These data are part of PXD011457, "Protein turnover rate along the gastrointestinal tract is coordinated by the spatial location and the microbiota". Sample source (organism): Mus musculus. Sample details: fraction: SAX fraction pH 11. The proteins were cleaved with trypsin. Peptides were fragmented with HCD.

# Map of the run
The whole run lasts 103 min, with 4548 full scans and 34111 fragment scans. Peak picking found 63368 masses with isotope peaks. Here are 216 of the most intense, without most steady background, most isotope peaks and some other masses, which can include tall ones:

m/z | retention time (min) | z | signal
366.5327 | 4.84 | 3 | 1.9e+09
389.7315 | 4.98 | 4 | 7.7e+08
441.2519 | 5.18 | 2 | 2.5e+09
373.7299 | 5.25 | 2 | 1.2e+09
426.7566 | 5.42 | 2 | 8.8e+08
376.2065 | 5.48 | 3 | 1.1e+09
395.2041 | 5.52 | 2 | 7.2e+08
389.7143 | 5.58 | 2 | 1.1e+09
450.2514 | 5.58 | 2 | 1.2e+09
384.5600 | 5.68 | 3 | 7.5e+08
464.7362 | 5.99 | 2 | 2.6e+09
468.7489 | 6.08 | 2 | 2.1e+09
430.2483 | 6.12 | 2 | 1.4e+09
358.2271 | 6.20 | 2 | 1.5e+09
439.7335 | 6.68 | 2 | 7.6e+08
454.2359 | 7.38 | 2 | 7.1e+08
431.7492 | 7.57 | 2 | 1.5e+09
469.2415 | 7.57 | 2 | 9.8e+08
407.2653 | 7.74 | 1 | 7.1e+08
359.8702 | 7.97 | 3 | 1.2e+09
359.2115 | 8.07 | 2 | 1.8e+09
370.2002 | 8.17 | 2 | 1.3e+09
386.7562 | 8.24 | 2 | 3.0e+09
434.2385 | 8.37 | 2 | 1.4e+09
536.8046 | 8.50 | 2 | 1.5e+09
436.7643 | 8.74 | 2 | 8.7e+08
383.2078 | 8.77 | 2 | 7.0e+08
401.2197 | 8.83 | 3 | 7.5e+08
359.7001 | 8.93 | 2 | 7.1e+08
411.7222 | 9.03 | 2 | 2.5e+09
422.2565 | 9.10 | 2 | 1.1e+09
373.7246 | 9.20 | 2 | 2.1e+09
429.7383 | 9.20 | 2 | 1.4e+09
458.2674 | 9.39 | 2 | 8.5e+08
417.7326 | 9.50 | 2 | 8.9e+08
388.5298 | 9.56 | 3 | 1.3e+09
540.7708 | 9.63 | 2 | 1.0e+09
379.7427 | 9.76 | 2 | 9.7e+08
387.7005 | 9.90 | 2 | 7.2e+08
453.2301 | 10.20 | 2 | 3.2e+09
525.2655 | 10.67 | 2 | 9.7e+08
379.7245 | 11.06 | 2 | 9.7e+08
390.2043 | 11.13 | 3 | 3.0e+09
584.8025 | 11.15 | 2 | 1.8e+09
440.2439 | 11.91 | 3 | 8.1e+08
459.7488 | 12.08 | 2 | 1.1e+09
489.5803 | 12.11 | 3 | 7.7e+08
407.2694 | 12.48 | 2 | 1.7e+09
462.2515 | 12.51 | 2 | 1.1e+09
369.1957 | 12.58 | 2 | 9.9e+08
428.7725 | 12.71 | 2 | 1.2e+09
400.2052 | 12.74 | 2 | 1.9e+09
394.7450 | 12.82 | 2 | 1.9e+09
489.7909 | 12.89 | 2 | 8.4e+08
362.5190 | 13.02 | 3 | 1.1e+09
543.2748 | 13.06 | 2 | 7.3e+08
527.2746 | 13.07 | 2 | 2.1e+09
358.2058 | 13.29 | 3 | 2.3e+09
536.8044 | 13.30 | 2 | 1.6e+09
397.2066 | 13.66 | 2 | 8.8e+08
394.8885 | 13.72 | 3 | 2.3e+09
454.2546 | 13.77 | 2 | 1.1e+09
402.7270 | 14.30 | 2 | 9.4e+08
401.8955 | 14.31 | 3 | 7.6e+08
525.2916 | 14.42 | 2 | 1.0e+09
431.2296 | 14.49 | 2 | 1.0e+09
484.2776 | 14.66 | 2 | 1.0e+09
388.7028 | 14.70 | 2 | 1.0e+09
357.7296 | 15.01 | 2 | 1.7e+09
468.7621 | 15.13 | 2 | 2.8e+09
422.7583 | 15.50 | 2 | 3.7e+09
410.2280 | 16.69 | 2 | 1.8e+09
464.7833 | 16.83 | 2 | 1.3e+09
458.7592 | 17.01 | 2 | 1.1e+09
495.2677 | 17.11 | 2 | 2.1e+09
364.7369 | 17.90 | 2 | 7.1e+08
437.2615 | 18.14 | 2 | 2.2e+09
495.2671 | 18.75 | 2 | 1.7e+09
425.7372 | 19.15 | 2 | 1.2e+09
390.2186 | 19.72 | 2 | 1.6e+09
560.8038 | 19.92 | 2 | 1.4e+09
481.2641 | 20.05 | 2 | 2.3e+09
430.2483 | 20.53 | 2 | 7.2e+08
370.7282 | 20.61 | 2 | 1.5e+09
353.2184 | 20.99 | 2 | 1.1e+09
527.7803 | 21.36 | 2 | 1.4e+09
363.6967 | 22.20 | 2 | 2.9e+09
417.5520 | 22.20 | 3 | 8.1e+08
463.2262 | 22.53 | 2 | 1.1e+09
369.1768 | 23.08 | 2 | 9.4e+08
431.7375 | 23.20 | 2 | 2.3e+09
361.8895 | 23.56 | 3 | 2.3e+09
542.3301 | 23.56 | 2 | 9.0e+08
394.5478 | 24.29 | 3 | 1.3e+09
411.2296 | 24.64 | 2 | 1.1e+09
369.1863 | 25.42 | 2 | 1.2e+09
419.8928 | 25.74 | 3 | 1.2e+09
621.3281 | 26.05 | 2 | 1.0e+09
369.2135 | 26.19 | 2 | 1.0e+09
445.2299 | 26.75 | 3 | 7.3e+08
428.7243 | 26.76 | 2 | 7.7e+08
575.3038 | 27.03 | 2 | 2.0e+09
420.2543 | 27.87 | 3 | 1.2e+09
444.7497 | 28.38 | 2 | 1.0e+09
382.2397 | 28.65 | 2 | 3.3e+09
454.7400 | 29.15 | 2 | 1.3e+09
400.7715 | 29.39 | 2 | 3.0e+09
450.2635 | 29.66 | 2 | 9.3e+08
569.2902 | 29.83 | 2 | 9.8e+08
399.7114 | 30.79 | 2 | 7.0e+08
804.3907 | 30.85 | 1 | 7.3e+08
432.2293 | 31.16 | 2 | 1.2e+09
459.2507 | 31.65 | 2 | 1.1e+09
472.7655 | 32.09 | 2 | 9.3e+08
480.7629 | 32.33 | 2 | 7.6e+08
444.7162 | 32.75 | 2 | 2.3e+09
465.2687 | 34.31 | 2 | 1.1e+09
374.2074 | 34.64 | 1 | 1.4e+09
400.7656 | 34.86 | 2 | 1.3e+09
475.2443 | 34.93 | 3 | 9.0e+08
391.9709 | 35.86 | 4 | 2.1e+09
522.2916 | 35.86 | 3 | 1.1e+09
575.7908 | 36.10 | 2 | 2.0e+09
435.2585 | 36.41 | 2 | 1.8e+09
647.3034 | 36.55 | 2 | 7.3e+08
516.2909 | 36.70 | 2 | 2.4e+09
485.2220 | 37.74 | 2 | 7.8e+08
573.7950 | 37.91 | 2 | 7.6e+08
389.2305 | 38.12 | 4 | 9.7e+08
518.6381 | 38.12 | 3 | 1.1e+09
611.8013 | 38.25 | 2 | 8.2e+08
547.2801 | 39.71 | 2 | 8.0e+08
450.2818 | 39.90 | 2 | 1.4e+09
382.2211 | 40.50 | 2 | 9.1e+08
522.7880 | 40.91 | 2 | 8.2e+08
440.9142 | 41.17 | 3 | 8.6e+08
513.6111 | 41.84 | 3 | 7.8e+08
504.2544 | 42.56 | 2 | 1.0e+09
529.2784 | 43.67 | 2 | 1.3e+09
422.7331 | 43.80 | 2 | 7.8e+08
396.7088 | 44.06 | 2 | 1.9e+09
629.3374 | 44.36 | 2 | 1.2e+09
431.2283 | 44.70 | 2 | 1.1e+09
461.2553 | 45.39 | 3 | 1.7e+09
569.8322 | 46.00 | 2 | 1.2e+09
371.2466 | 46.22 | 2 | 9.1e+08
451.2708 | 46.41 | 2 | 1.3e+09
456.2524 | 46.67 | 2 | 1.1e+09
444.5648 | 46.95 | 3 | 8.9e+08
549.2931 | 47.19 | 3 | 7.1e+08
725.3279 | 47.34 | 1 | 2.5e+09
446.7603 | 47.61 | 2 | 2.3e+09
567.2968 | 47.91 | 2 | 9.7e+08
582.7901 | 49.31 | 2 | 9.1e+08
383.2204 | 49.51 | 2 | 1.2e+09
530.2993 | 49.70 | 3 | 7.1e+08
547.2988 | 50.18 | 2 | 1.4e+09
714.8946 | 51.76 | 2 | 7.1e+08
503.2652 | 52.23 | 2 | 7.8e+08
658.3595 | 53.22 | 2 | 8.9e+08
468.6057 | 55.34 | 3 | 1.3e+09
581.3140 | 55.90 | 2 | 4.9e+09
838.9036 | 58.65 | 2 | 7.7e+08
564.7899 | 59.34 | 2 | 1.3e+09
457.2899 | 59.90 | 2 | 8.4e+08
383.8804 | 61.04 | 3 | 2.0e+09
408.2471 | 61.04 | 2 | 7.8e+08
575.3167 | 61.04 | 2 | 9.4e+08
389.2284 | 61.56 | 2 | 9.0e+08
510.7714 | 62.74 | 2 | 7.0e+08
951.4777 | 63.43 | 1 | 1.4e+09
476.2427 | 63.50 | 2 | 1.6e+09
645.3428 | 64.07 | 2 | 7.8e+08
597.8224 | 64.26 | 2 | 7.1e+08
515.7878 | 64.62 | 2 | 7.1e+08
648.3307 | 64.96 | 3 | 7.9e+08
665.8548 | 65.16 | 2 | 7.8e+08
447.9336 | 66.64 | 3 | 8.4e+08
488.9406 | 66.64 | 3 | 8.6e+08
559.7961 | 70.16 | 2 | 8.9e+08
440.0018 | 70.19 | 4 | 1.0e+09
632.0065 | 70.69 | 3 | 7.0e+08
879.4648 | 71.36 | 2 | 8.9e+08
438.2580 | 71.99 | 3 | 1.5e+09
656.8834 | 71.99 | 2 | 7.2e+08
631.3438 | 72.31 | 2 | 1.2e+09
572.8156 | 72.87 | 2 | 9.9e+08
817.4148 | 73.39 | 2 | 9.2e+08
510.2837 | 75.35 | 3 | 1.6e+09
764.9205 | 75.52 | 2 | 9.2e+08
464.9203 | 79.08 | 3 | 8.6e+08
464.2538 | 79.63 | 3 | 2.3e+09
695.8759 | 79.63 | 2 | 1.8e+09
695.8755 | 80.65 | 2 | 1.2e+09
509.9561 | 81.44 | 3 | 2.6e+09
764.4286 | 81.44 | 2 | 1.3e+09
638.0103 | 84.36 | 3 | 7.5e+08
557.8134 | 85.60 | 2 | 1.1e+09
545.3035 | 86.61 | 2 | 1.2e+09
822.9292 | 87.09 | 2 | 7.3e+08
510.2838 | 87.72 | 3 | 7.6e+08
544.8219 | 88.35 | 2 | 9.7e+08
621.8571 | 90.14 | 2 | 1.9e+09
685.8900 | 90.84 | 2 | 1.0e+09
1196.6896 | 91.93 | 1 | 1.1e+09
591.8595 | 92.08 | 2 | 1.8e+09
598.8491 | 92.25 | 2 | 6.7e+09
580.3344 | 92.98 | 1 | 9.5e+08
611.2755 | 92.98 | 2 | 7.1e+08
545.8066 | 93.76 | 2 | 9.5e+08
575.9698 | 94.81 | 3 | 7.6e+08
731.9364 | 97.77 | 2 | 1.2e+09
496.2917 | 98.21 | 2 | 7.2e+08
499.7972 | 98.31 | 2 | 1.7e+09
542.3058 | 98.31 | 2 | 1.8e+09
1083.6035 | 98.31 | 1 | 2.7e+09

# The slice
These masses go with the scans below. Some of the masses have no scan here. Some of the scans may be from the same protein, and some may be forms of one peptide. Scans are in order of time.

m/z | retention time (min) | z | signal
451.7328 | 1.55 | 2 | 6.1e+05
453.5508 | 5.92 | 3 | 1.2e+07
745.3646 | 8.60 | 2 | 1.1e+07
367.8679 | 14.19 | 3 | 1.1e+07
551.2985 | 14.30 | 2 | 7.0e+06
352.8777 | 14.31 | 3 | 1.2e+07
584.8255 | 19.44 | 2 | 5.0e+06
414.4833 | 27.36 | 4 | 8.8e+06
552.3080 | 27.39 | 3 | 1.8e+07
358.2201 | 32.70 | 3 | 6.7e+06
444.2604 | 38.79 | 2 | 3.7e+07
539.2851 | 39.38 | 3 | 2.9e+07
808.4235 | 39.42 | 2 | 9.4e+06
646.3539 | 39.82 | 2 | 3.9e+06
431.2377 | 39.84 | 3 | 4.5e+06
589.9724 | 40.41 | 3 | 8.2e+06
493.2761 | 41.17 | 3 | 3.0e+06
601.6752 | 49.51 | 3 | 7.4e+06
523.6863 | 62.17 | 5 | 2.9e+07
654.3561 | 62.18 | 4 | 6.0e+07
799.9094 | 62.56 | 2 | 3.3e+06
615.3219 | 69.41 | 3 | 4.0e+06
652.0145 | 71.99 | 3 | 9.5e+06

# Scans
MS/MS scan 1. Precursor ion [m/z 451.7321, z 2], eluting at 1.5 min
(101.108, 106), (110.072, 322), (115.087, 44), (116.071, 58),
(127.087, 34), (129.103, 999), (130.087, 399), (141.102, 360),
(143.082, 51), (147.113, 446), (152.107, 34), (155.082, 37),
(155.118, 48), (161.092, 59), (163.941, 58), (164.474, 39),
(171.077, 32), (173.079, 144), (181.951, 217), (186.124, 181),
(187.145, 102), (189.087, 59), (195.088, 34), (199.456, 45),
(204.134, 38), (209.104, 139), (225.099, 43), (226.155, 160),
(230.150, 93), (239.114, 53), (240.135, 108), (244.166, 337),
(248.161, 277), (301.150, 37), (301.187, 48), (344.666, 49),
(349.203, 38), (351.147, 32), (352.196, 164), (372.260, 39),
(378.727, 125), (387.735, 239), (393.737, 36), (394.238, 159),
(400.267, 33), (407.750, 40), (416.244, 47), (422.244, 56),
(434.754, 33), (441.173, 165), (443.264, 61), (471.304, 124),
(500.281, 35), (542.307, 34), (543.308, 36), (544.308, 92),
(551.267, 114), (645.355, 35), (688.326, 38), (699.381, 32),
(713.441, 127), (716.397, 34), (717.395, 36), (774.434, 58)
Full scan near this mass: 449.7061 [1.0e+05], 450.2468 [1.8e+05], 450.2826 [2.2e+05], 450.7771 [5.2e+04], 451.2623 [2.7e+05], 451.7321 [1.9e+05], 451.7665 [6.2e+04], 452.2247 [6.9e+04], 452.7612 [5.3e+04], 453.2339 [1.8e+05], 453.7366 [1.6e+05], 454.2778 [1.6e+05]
Peak annotations: no assignments
What it could be: no confident match

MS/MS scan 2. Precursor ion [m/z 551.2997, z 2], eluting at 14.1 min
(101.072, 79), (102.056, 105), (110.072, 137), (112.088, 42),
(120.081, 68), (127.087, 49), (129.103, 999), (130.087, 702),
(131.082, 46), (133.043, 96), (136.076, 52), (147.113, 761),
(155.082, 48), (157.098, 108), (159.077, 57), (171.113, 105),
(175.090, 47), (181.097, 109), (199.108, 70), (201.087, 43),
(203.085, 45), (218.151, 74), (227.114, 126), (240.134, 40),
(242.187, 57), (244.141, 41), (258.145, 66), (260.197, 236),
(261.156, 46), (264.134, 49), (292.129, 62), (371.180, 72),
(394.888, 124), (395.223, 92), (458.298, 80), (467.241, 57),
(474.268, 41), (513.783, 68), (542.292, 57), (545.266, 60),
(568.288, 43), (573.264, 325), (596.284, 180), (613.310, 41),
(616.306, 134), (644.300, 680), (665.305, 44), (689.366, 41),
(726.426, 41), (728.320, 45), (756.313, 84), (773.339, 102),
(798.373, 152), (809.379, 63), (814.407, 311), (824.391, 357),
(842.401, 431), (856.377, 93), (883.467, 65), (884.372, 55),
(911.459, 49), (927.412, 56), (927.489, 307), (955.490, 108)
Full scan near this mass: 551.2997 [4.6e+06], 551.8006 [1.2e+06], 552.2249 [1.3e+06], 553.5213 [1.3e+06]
Peak annotations:
ion	m/z
immonium E	102.056
immonium R-NH3	112.088
y1-H2O	129.103
y1-NH3	130.087
y1	147.113
int PT-CO	171.113
int PT-H2O	181.097
int PT	199.108
int EA	201.087
b2-NH3	227.114
y2-H2O	242.187
b2	244.141
y2	260.197
b7++	371.180
y4	458.298
parent-H2O++	542.292
a5	545.266
b5	573.264
a6	616.306
b6	644.300
a8	814.407
b8-H2O	824.391
b8	842.401
a9	927.489
b9	955.490
What it could be:
  SREAEAPTLK (prob. 0.99)
Protein: Apoptotic chromatin condensation inducer in the nucleus (Acin1, Q9JIX8)

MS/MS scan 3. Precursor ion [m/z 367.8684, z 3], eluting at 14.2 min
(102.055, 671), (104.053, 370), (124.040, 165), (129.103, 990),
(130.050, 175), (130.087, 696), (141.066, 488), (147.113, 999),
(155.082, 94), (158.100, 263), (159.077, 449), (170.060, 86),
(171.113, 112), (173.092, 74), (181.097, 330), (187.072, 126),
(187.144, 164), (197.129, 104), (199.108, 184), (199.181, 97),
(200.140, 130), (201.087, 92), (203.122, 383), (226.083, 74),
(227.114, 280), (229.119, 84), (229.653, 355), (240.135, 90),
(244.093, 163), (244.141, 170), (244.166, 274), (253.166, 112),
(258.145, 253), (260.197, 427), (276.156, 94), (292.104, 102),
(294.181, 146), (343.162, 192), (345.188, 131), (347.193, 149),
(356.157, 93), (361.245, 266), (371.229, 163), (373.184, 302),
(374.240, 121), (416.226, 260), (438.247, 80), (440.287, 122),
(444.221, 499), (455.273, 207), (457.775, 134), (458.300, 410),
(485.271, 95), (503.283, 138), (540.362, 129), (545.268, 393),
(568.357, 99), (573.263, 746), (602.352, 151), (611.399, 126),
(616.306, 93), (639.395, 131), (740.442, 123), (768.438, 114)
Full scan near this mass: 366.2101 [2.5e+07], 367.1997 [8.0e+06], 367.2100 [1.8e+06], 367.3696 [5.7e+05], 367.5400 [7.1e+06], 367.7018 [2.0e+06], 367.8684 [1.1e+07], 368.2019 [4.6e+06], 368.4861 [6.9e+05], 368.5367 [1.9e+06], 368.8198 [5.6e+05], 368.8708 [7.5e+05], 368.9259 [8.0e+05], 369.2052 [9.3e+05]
Same neutral mass as scan 2, at another charge and at about the same time. Shared peaks include that scan's b2, b5, y1, y2 and y4.
Peak annotations:
ion	m/z
immonium E	102.055
y1-H2O	129.103
y1-NH3	130.087
y1	147.113
b2-NH3	227.114
y4++	229.653
b2	244.141
y2	260.197
a3	345.188
b3-NH3	356.157
y3	361.245
b3	373.184
a4	416.226
y4-H2O	440.287
b4	444.221
y4	458.300
a5	545.268
b5	573.263
What it could be:
  SREAEAPTLK (prob. 0.99)
Protein: Apoptotic chromatin condensation inducer in the nucleus (Acin1, Q9JIX8)

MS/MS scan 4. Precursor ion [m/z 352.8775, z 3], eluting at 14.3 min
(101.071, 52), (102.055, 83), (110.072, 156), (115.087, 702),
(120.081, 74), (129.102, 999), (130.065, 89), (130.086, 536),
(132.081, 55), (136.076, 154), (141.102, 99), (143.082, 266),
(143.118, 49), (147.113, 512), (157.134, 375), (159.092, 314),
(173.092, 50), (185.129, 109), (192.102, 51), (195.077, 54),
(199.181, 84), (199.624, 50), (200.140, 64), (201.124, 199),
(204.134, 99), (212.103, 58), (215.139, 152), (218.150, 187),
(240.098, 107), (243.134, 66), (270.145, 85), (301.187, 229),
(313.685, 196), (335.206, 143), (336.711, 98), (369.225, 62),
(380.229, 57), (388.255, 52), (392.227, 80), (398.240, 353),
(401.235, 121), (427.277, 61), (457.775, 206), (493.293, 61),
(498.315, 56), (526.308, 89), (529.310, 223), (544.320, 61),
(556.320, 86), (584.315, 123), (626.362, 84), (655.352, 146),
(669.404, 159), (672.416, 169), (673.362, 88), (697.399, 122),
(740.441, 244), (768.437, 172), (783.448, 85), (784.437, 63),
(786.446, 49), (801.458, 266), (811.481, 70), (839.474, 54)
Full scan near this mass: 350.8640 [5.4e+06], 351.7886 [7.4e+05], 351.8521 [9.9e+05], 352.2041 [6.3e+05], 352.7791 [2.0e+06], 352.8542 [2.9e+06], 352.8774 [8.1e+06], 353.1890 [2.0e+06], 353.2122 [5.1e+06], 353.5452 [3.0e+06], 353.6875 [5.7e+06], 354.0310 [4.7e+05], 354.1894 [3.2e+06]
Peak annotations:
ion	m/z
immonium Q	101.071
immonium E	102.055
a2	115.087
y1-H2O	129.102
y1-NH3	130.086
b2	143.082
y1	147.113
y2-H2O	200.140
y2-NH3	201.124
y2	218.150
y6++	336.711
y4	388.255
y7-H2O++	392.227
y7++	401.235
y8++	457.775
y9++	493.293
y6	672.416
y7-H2O	783.448
y7-NH3	784.437
y7	801.458
a8	811.481
b8	839.474
What it could be:
  AALEQRGLAK (prob. 0.99)
Protein: Apoptotic chromatin condensation inducer in the nucleus (Acin1, Q9JIX8)

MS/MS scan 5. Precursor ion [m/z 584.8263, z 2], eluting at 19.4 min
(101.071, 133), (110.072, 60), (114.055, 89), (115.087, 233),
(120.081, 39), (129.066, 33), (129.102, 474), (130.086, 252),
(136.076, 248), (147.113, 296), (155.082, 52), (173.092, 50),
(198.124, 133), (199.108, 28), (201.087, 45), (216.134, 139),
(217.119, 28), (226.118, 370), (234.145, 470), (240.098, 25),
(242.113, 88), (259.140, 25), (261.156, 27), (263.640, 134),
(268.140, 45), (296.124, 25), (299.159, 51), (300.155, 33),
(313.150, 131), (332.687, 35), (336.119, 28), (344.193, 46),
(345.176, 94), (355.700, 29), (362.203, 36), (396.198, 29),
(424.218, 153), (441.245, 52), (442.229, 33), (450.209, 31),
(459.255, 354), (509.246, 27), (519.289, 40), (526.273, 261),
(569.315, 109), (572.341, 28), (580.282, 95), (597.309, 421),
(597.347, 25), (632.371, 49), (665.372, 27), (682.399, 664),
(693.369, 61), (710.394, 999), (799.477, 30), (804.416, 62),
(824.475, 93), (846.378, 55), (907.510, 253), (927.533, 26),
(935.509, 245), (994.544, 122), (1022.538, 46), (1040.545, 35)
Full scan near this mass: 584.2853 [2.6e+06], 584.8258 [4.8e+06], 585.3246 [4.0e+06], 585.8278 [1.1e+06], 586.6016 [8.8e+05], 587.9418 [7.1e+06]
Peak annotations:
ion	m/z
immonium Q	101.071
b1	114.055
y1-H2O	129.102
y1-NH3	130.086
y1	147.113
int PQ-CO	198.124
y2-H2O	216.134
y2-NH3	217.119
int PQ	226.118
y2	234.145
b2	242.113
b5++	299.159
int PQS	313.150
y3-H2O	344.193
y3-NH3	345.176
b6++	355.700
y3	362.203
y4-H2O	441.245
y4-NH3	442.229
y4	459.255
b4-NH3	509.246
b4	526.273
a5	569.315
y5	572.341
b5-NH3	580.282
b5	597.309
a6	682.399
b6-NH3	693.369
b6	710.394
y7	799.477
a8	907.510
y8	927.533
b8	935.509
a9	994.544
b9	1022.538
What it could be:
  [+42.0106]-AQQRALPQSK (prob. 0.99)
Protein: Mediator of RNA polymerase II transcription subunit 22 (Med22, Q62276)

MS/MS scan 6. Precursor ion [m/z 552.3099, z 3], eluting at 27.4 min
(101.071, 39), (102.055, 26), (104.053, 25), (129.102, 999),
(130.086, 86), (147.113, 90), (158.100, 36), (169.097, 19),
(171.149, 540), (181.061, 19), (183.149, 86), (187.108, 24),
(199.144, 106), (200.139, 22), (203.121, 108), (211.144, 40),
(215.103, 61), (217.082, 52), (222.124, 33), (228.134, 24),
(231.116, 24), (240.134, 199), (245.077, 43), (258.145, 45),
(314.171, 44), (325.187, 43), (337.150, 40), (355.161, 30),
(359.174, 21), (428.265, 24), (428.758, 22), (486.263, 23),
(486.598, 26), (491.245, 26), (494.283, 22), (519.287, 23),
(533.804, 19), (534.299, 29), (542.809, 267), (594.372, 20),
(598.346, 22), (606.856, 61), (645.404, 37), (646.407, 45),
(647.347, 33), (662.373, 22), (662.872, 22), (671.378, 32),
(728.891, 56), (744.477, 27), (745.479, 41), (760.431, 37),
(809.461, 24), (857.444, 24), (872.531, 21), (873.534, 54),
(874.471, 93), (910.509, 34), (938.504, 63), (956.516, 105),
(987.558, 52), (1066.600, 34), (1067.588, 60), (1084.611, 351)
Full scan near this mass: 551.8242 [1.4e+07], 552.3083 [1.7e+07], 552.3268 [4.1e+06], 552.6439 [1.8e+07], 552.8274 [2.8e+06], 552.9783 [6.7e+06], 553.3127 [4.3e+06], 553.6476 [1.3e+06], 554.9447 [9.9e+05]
Peak annotations:
ion	m/z
immonium Q	101.071
immonium E	102.055
y1-H2O	129.102
y1-NH3	130.086
y1	147.113
a2	171.149
int PL-CO	183.149
int VD-CO	187.108
b2	199.144
int LN-CO	200.139
int PL	211.144
int VD	215.103
int DE-CO	217.082
int LN	228.134
int DE	245.077
y2-H2O	258.145
b3	314.171
int PLN	325.187
y12+++	486.263
y12+++ M+1	486.598
y4	491.245
y8++	494.283
y13+++	519.287
y9-H2O++	533.804
y9-NH3++	534.299
y9++	542.809
int PLNIR	594.372
y10-NH3++	598.346
y10++	606.856
y5	647.347
y11-H2O++	662.373
y11-H2O++ M+1	662.872
y11++	671.378
y12++	728.891
y6	760.431
y7-NH3	857.444
y7	874.471
y8	987.558
y9-H2O	1066.600
y9-NH3	1067.588
y9	1084.611
What it could be:
  VVDEKPLNIRSQEK (prob. 0.99)
Protein: Apoptotic chromatin condensation inducer in the nucleus (Acin1, Q9JIX8)
Likely co-fragmented peptide: MVQVASRALK [z=2] - b2 231.116, b3 359.174, y6 645.404, y7 744.477, y8 872.531

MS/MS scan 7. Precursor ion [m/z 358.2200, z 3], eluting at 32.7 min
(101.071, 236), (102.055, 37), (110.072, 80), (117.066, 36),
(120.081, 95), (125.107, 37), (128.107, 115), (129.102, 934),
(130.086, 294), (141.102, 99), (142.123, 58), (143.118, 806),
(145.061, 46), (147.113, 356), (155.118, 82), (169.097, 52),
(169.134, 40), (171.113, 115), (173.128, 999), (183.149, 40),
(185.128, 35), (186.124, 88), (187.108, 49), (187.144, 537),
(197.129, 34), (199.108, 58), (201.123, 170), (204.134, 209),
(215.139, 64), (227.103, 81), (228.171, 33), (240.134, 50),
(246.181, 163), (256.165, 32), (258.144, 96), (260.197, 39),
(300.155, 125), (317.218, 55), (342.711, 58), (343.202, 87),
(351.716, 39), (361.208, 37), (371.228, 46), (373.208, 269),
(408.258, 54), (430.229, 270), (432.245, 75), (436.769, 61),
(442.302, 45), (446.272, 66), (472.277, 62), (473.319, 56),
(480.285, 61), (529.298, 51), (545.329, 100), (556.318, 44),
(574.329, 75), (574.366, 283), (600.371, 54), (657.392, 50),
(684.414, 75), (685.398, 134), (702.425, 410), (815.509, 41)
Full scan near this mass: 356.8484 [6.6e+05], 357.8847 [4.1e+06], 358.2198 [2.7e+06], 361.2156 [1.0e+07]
Peak annotations:
ion	m/z
immonium Q	101.071
int SG-CO	117.066
y1-H2O	129.102
y1-NH3	130.086
int GL-CO	143.118
int SG	145.061
y1	147.113
int GL	171.113
a2	173.128
y2-H2O	186.124
y2-NH3	187.108
b2	201.123
y2	204.134
b3-H2O	240.134
b3	258.144
y3	317.218
y6-H2O++	342.711
y6-NH3++	343.202
y6++	351.716
b4	371.228
y7++	408.258
y8++	436.769
y4	473.319
y9++	480.285
y5	574.366
y6-H2O	684.414
y6-NH3	685.398
y6	702.425
y7	815.509
What it could be:
  LSGLQTRLGK (prob. 0.99)
Protein: A-kinase anchor protein 9 (Akap9, Q70FJ1)

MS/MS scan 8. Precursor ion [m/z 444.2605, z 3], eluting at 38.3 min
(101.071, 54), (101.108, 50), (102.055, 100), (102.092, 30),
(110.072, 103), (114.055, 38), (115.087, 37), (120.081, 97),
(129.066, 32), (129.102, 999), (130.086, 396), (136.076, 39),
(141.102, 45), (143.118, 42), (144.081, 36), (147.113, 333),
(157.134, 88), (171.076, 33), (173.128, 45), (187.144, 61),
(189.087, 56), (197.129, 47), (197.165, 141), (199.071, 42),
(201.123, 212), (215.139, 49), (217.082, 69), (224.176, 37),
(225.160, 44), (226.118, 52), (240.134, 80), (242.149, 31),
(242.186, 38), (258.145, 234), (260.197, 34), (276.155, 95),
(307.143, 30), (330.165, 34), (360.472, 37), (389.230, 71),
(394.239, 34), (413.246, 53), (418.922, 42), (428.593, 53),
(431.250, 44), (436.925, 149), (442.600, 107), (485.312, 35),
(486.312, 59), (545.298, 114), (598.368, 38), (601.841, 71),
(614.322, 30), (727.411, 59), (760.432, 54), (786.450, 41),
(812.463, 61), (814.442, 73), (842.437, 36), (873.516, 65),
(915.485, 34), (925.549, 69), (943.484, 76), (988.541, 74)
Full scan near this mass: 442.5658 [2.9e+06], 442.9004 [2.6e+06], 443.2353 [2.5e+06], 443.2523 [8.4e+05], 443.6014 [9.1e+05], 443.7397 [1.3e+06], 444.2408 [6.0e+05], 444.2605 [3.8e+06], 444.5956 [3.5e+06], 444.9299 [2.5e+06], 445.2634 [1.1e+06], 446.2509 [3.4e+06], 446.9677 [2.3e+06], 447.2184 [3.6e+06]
Peak annotations:
ion	m/z
immonium Q	101.071
a1	101.108
immonium E	102.055
y1-H2O	129.102
y1-NH3	130.086
y1	147.113
b2-H2O	224.176
b2-NH3	225.160
b2	242.186
y2-H2O	258.145
y2	276.155
int LTD	330.165
y9++	545.298
y10++	601.841
y6	760.432
y7	873.516
y8	988.541
What it could be:
  KLTDLQRSLEK (prob. 0.99)
Protein: A-kinase anchor protein 9 (Akap9, Q70FJ1)

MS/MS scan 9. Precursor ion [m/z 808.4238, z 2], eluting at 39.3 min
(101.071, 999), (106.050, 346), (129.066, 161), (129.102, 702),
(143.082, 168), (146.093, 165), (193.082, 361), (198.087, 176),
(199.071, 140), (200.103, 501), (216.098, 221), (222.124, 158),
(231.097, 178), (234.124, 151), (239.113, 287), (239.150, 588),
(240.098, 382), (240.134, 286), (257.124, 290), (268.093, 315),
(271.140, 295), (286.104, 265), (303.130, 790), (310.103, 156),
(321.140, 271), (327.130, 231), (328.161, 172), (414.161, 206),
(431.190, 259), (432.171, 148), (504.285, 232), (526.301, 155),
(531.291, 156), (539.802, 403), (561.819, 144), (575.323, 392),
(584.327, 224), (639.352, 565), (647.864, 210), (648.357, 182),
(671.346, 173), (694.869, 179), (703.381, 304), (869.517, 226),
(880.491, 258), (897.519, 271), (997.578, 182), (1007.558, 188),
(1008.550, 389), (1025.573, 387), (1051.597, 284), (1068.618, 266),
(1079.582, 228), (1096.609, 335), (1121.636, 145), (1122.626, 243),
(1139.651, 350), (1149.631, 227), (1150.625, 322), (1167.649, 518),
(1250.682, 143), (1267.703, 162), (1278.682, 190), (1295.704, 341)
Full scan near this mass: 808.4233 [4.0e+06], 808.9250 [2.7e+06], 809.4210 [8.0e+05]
Peak annotations:
ion	m/z
a1	101.071
y1	106.050
int AA	143.082
y2	193.082
int QS-H2O	198.087
int QA	200.103
int QS	216.098
b2-H2O	239.150
b2-NH3	240.134
int QQ	257.124
int QAA	271.140
y3-H2O	303.130
y3	321.140
int AQQ	328.161
y4-H2O	431.190
y4-NH3	432.171
b8-H2O++	504.285
b9-H2O++	539.802
b10-H2O++	575.323
b10++	584.327
b11-H2O++	639.352
b11++	648.357
b5	671.346
b12-H2O++	703.381
a7	869.517
b7-NH3	880.491
b7	897.519
a8	997.578
b8-H2O	1007.558
b8-NH3	1008.550
b8	1025.573
a9	1068.618
b9-NH3	1079.582
b9	1096.609
a10	1139.651
b10-H2O	1149.631
b10-NH3	1150.625
b10	1167.649
a11	1267.703
b11-NH3	1278.682
b11	1295.704
What it could be:
  QKEERLLQAAQQSS (prob. 0.99)
Protein: Protein PET100 homolog, mitochondrial (Pet100, P0DJE0)

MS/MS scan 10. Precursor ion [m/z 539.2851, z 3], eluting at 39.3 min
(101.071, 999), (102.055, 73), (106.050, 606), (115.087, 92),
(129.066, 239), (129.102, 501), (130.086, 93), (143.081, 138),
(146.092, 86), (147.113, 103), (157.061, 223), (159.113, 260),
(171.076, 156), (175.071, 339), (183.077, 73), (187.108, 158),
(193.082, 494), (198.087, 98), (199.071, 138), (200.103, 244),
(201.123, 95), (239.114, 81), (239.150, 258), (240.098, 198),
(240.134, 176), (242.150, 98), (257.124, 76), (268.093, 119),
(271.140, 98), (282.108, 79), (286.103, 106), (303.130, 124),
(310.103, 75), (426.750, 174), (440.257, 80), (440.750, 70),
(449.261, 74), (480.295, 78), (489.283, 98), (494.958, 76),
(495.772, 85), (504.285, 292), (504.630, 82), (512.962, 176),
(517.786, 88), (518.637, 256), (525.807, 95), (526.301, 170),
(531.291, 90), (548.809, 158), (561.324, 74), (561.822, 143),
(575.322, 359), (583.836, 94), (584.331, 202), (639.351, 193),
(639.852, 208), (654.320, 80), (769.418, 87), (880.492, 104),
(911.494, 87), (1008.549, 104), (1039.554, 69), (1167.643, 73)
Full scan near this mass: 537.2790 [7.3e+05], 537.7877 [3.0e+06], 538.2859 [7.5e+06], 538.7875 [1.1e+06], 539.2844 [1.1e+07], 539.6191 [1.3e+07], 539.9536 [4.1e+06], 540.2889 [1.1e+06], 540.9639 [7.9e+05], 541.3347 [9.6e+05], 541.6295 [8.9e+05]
Same neutral mass as scan 9, at another charge and at about the same time. Recurring here: that scan's b10, b10++, y1 and y2.
Peak annotations:
ion	m/z
a1	101.071
immonium E	102.055
y1	106.050
int AA-CO	115.087
int AA	143.081
y2-H2O	175.071
y2	193.082
int QA	200.103
b2-H2O	239.150
b2-NH3	240.134
int LQ	242.150
int QQ	257.124
int QAA	271.140
y3-H2O	303.130
b7-H2O++	440.257
b7-NH3++	440.750
b7++	449.261
b8-H2O++	504.285
b9++	548.809
b10-H2O++	575.322
b10++	584.331
b11-H2O++	639.351
b11-NH3++	639.852
b5-NH3	654.320
b7-NH3	880.492
b8-NH3	1008.549
b10	1167.643
What it could be:
  QKEERLLQAAQQSS (prob. 0.90)
Protein: Protein PET100 homolog, mitochondrial (Pet100, P0DJE0)

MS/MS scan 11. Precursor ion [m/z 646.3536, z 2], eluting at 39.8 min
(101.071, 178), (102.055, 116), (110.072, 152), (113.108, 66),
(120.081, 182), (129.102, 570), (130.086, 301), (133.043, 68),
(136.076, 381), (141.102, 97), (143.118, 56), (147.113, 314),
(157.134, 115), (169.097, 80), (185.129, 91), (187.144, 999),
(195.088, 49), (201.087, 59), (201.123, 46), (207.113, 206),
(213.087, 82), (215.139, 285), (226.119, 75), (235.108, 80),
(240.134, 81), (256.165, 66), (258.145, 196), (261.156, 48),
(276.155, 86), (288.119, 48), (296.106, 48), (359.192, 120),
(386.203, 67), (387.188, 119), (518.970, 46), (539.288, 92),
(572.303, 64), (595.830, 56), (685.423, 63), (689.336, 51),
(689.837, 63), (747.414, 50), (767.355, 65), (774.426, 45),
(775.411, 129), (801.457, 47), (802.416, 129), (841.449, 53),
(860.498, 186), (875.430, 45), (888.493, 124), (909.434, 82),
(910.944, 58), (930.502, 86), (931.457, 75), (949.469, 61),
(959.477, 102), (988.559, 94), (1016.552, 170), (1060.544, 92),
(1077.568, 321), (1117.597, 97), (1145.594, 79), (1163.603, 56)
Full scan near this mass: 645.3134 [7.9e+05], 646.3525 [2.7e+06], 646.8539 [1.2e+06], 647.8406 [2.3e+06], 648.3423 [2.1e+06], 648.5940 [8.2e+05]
Peak annotations:
ion	m/z
immonium Q	101.071
immonium E	102.055
immonium F	120.081
y1-H2O	129.102
y1-NH3	130.086
y1	147.113
a2	187.144
b2	215.139
y2-H2O	258.145
y2	276.155
y3-H2O	386.203
y3-NH3	387.188
y8++	539.288
y9++	595.830
a6	747.414
b6	775.411
y6	801.457
a7	860.498
b7	888.493
y7	930.502
a8	988.559
b8	1016.552
y8-NH3	1060.544
y8	1077.568
a9	1117.597
b9	1145.594
What it could be:
  TLFERQIQEK (prob. 0.99)
Protein: A-kinase anchor protein 9 (Akap9, Q70FJ1)

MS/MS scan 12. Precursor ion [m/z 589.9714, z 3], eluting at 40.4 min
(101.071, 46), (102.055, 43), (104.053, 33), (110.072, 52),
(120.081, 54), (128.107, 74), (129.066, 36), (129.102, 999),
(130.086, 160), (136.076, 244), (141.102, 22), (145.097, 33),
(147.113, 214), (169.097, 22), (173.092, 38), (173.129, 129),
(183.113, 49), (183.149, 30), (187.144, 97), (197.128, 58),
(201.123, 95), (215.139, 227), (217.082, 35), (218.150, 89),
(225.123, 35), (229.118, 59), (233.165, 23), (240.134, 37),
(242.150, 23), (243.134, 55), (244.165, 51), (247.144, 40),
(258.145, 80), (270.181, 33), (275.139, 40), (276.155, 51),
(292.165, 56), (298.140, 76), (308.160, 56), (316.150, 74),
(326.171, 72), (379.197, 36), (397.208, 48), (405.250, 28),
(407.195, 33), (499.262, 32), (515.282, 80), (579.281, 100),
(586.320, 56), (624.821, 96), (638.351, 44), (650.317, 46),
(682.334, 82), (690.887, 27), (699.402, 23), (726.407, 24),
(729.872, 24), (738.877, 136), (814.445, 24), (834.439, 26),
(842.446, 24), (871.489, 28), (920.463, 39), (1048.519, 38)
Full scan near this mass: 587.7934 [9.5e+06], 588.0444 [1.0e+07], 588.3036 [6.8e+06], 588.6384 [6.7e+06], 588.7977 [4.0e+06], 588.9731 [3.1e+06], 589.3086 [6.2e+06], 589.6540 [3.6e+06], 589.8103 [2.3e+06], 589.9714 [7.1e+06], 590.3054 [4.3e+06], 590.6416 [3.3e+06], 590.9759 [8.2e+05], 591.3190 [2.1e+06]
Peak annotations:
ion	m/z
immonium Q	101.071
immonium E	102.055
immonium M	104.053
y1-H2O	129.102
y1-NH3	130.086
immonium Y	136.076
y1	147.113
y2-H2O	258.145
b2-NH3	275.139
y2	276.155
b2	292.165
int LDS-H2O	298.140
int LDS	316.150
b3	405.250
y3	407.195
y10++	624.821
y11++	682.334
y12-H2O++	729.872
y12++	738.877
y7	920.463
y8	1048.519
What it could be:
  YKLDSLQTRQQMEK (prob. 0.99)
Protein: A-kinase anchor protein 9 (Akap9, Q70FJ1)

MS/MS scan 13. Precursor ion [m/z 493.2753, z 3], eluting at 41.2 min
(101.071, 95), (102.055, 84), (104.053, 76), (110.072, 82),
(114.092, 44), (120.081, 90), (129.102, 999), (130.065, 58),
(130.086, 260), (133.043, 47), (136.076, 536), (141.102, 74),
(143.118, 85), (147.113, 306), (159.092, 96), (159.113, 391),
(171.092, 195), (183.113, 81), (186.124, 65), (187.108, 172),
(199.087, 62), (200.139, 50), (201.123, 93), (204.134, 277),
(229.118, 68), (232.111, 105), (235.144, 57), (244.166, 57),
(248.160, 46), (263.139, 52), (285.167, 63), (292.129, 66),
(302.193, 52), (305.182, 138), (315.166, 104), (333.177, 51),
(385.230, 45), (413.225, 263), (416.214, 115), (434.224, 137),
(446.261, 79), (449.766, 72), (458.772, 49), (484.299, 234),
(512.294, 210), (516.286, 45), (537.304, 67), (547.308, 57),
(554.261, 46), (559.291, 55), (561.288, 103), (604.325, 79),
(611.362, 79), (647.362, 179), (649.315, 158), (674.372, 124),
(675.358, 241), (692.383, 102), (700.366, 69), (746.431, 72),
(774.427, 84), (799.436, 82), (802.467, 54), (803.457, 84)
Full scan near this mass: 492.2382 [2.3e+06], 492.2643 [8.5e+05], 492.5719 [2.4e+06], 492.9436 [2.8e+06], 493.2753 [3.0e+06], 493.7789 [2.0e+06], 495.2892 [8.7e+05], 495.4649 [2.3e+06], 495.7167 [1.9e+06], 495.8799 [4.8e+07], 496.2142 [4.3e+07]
Peak annotations:
ion	m/z
immonium Q	101.071
immonium E	102.055
y1-H2O	129.102
y1-NH3	130.086
immonium Y	136.076
y1	147.113
y2-H2O	186.124
y2-NH3	187.108
y2	204.134
b2	285.167
y3-H2O	315.166
y3	333.177
a3	385.230
b3	413.225
y4	446.261
b7-H2O++	449.766
b7++	458.772
a4	484.299
b4	512.294
b8++	516.286
y5	561.288
a5	647.362
y6	674.372
b5	675.358
y7	802.467
b6	803.457
What it could be:
  RQQVYKLDLEGK picked at isotope +1 (prob. 0.90)
Protein: A-kinase anchor protein 9 (Akap9, Q70FJ1)

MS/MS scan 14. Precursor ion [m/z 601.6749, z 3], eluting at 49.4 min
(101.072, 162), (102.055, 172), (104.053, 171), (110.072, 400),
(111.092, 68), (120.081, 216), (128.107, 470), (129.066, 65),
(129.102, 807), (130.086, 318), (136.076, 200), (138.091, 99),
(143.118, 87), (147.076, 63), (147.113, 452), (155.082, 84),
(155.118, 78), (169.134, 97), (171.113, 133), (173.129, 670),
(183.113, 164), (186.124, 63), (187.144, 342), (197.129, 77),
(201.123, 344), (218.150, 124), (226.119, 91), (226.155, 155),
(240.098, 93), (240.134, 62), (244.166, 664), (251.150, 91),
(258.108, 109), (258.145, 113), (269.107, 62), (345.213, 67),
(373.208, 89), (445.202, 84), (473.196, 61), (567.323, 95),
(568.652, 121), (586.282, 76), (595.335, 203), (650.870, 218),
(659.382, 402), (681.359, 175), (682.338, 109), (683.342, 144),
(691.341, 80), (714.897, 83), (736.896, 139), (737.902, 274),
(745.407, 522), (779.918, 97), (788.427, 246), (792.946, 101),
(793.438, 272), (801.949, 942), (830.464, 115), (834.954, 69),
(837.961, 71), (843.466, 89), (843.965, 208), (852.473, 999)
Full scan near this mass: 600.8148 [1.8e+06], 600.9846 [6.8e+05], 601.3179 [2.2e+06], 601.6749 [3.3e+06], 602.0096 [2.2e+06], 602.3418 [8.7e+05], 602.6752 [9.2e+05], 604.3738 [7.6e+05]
Peak annotations:
ion	m/z
immonium Q	101.072
y1-H2O	129.102
y1-NH3	130.086
y2++	138.091
int LG-CO	143.118
y1	147.113
int LG	171.113
a2	173.129
b2-H2O	183.113
b2	201.123
y2-NH3	258.145
y15+++	568.652
y11-NH3++	650.870
y11++	659.382
y13-NH3++	736.896
y13++	745.407
y14-H2O++	792.946
y14-NH3++	793.438
y14++	801.949
y15-H2O++	843.466
y15-NH3++	843.965
y15++	852.473
What it could be:
  VTLGDTLTRRSISQQK (prob. 0.90)
Protein: Apoptotic chromatin condensation inducer in the nucleus (Acin1, Q9JIX8)

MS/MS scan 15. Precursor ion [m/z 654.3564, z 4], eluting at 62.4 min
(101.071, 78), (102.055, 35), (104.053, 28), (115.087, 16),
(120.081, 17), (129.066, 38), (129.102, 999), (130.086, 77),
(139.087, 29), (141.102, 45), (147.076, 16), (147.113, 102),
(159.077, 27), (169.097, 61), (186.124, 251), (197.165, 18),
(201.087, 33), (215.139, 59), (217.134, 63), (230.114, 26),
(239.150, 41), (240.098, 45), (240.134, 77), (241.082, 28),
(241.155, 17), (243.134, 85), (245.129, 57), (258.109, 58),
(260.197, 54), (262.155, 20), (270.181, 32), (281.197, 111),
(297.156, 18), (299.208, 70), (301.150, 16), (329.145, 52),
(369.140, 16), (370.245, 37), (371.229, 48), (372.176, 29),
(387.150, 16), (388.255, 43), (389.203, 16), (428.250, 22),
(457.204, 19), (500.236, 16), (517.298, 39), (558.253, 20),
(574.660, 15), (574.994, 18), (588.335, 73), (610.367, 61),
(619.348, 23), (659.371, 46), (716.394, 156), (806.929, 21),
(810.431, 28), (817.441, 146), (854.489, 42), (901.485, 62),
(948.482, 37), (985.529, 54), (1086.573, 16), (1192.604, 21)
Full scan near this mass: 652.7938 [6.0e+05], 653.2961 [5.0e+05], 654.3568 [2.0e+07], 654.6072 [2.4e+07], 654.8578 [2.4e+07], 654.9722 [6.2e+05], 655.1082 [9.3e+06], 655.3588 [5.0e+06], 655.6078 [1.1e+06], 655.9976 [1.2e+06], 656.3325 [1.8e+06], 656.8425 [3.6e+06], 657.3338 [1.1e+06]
Peak annotations:
ion	m/z
immonium Q	101.071
immonium E	102.055
immonium M	104.053
immonium F	120.081
y1-H2O	129.102
y1-NH3	130.086
b3-H2O++	141.102
y1	147.113
b2-NH3	169.097
b2	186.124
int TGA	230.114
y2	260.197
b3-H2O	281.197
b3	299.208
int TGAA	301.150
int AEQ	329.145
int EEQ-H2O	369.140
y3-H2O	370.245
y3-NH3	371.229
int LEE	372.176
int EEQ	387.150
y3	388.255
b4	428.250
int LEEQ	500.236
y4	517.298
y5	588.335
int PERVK	610.367
y6	659.371
y7	716.394
y21+++	810.431
y8	817.441
y16++	901.485
y9	948.482
y11	1192.604
What it could be:
  GKLEEQKPERVKPFMTGAAEQIK (prob. 0.99)
Protein: Translationally-controlled tumor protein (Tpt1, P63028)

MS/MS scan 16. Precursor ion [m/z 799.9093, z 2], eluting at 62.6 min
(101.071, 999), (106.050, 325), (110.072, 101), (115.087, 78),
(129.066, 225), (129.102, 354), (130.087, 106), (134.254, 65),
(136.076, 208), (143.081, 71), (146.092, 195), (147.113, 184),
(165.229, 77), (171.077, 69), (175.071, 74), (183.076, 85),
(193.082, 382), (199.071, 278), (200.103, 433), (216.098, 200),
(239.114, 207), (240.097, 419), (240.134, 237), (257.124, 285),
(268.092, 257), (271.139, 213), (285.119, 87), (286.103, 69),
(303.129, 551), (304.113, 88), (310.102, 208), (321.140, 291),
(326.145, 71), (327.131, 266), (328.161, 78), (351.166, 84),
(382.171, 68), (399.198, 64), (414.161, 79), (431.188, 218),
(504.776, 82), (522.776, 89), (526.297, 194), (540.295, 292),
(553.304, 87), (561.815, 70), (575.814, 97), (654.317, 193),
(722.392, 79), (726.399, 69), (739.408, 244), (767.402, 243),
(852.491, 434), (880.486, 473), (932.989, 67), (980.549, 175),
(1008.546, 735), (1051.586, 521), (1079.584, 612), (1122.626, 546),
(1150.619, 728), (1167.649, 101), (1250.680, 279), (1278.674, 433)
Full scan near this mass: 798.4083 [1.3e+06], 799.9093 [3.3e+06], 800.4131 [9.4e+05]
Against scan 9, the neutral mass is about 17.03 Da lighter. Shared peaks include scan 9's y1, y2 and y3. Shifted by that mass: scan 9's b5 to 654.317, b7 to 880.486, b8 to 1008.546, b9 to 1079.584, b10 to 1150.619.
Peak annotations:
ion	m/z
immonium Q	101.071
y1	106.050
int AA-CO	115.087
int AA	143.081
y2-H2O	175.071
y2	193.082
int QA	200.103
int QS	216.098
b2	240.134
int QQ	257.124
int QAA	271.139
y3-H2O	303.129
y3-NH3	304.113
y3	321.140
int AQQ	328.161
b3-H2O	351.166
int QAAQ	399.198
y4-H2O	431.188
b8++	504.776
b9++	540.295
b10++	575.814
b5	654.317
a6	739.408
b6	767.402
a7	852.491
b7	880.486
a8	980.549
b8	1008.546
a9	1051.586
b9	1079.584
a10	1122.626
b10	1150.619
a11	1250.680
b11	1278.674
What it could be:
  [-17.0265]-QKEERLLQAAQQSS (prob. 0.99)
Protein: Protein PET100 homolog, mitochondrial (Pet100, P0DJE0)

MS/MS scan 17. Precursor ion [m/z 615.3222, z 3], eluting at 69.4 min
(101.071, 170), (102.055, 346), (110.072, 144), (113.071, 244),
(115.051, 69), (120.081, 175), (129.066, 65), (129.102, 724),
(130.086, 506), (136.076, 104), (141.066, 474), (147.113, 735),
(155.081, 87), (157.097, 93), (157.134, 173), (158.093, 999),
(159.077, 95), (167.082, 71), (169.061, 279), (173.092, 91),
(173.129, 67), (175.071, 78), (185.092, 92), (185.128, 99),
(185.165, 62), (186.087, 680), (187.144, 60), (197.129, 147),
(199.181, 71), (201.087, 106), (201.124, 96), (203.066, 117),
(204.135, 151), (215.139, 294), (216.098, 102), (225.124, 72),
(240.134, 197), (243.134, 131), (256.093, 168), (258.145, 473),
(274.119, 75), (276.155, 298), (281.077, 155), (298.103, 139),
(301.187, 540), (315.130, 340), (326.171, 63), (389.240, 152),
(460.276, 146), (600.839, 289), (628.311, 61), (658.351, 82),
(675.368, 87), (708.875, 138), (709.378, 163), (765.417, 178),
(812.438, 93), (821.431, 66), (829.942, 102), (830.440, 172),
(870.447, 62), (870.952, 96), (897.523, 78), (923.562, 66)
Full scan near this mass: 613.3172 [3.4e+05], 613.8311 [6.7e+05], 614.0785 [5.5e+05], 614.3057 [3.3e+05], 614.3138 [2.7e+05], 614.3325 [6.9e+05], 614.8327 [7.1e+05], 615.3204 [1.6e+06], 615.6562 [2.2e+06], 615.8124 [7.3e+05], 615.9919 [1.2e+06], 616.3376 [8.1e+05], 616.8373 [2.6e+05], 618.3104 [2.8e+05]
Peak annotations:
ion	m/z
immonium Q	101.071
immonium E	102.055
y1-H2O	129.102
y1-NH3	130.086
y1	147.113
int AL-CO	157.134
a2	158.093
b2-NH3	169.061
int AE-CO	173.092
int AL	185.128
b2	186.087
int LT-CO	187.144
int LT-H2O	197.129
int AE	201.087
int LT	215.139
int QS	216.098
int EL-H2O	225.124
int EL	243.134
y2-H2O	258.145
y2	276.155
b3-NH3	298.103
b3	315.130
y3	389.240
y4	460.276
y10++	600.839
y11++	658.351
y6	675.368
y12++	708.875
y12++ M+1	709.378
y13++	765.417
y14-NH3++	821.431
y14++	829.942
y14++ M+1	830.440
What it could be:
  NAELTDLRQQSQALEK (prob. 0.99)
Protein: A-kinase anchor protein 9 (Akap9, Q70FJ1)

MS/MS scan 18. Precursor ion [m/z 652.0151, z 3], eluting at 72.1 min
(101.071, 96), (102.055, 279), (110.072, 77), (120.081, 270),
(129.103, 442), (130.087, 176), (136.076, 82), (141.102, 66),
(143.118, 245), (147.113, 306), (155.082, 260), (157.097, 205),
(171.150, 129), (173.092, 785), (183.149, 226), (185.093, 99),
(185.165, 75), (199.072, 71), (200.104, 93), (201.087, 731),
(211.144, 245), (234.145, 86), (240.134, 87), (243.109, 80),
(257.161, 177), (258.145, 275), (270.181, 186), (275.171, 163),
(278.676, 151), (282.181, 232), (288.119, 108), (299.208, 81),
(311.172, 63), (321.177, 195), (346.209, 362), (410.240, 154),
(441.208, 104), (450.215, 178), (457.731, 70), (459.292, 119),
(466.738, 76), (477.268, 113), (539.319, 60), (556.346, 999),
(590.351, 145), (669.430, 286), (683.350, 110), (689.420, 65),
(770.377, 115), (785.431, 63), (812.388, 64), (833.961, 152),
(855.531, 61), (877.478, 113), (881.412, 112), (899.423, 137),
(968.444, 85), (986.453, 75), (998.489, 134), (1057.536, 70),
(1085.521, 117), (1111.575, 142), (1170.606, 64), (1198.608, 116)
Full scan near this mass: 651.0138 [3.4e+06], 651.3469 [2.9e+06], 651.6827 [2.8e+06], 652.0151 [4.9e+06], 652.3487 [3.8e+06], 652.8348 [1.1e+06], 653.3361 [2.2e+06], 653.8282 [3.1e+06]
Peak annotations:
ion	m/z
immonium Q	101.071
immonium E	102.055
y1-H2O	129.103
y1-NH3	130.087
y1	147.113
int SP-CO	157.097
a2	173.092
int LP-CO	183.149
int SP	185.093
int AQ	200.104
b2	201.087
int LP	211.144
y2-H2O	257.161
y2-NH3	258.145
y2	275.171
y5++	278.676
int PLA	282.181
b3	288.119
y3	346.209
int PLAQ	410.240
y4	459.292
y5-NH3	539.319
y5	556.346
y6	669.430
y15++	785.431
y16++	833.961
y8	855.531
y17++	877.478
What it could be:
  AESPAGRVSDESVLPLAQK (prob. 0.99)
Protein: Apoptotic chromatin condensation inducer in the nucleus (Acin1, Q9JIX8)

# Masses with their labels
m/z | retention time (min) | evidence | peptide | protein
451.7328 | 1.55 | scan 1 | unknown | -
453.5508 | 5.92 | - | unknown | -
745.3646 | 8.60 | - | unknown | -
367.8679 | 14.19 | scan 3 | SREAEAPTLK | Acin1
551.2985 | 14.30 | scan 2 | SREAEAPTLK | Acin1
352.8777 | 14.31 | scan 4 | AALEQRGLAK | Acin1
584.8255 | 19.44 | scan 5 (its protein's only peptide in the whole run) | [+42.0106]-AQQRALPQSK | Med22 (rests on one peptide)
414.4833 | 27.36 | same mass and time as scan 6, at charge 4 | VVDEKPLNIRSQEK | Acin1
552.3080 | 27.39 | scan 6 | VVDEKPLNIRSQEK | Acin1
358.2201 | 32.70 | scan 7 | LSGLQTRLGK | Akap9
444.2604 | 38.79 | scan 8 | KLTDLQRSLEK | Akap9
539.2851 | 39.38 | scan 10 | QKEERLLQAAQQSS | Pet100
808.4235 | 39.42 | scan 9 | QKEERLLQAAQQSS | Pet100
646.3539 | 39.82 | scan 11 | TLFERQIQEK | Akap9
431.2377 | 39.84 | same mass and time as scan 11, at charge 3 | TLFERQIQEK | Akap9
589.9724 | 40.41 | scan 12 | YKLDSLQTRQQMEK | Akap9
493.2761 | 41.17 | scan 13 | RQQVYKLDLEGK picked at isotope +1 | Akap9
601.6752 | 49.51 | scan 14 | VTLGDTLTRRSISQQK | Acin1
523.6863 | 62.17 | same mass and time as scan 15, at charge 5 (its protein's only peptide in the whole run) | GKLEEQKPERVKPFMTGAAEQIK | Tpt1 (rests on one peptide)
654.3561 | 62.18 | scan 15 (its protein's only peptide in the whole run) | GKLEEQKPERVKPFMTGAAEQIK | Tpt1 (rests on one peptide)
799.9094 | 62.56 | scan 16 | [-17.0265]-QKEERLLQAAQQSS | Pet100
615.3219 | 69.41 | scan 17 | NAELTDLRQQSQALEK | Akap9
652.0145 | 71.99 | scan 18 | AESPAGRVSDESVLPLAQK | Acin1

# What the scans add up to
- Scans 2, 3, 4, 6, 14 and 18: 5 peptides of Apoptotic chromatin condensation inducer in the nucleus (Acin1, Q9JIX8). These scans cover residues 82-91, 295-304, 322-335, 489-507 and 970-985 of its 1338 residues.
- Scans 7, 8, 11, 12, 13 and 17: 6 peptides of A-kinase anchor protein 9 (Akap9, Q70FJ1). These scans cover residues 1232-1241, 1892-1901, 2005-2020, 2495-2505, 3260-3273 and 3314-3325 of its 3797 residues.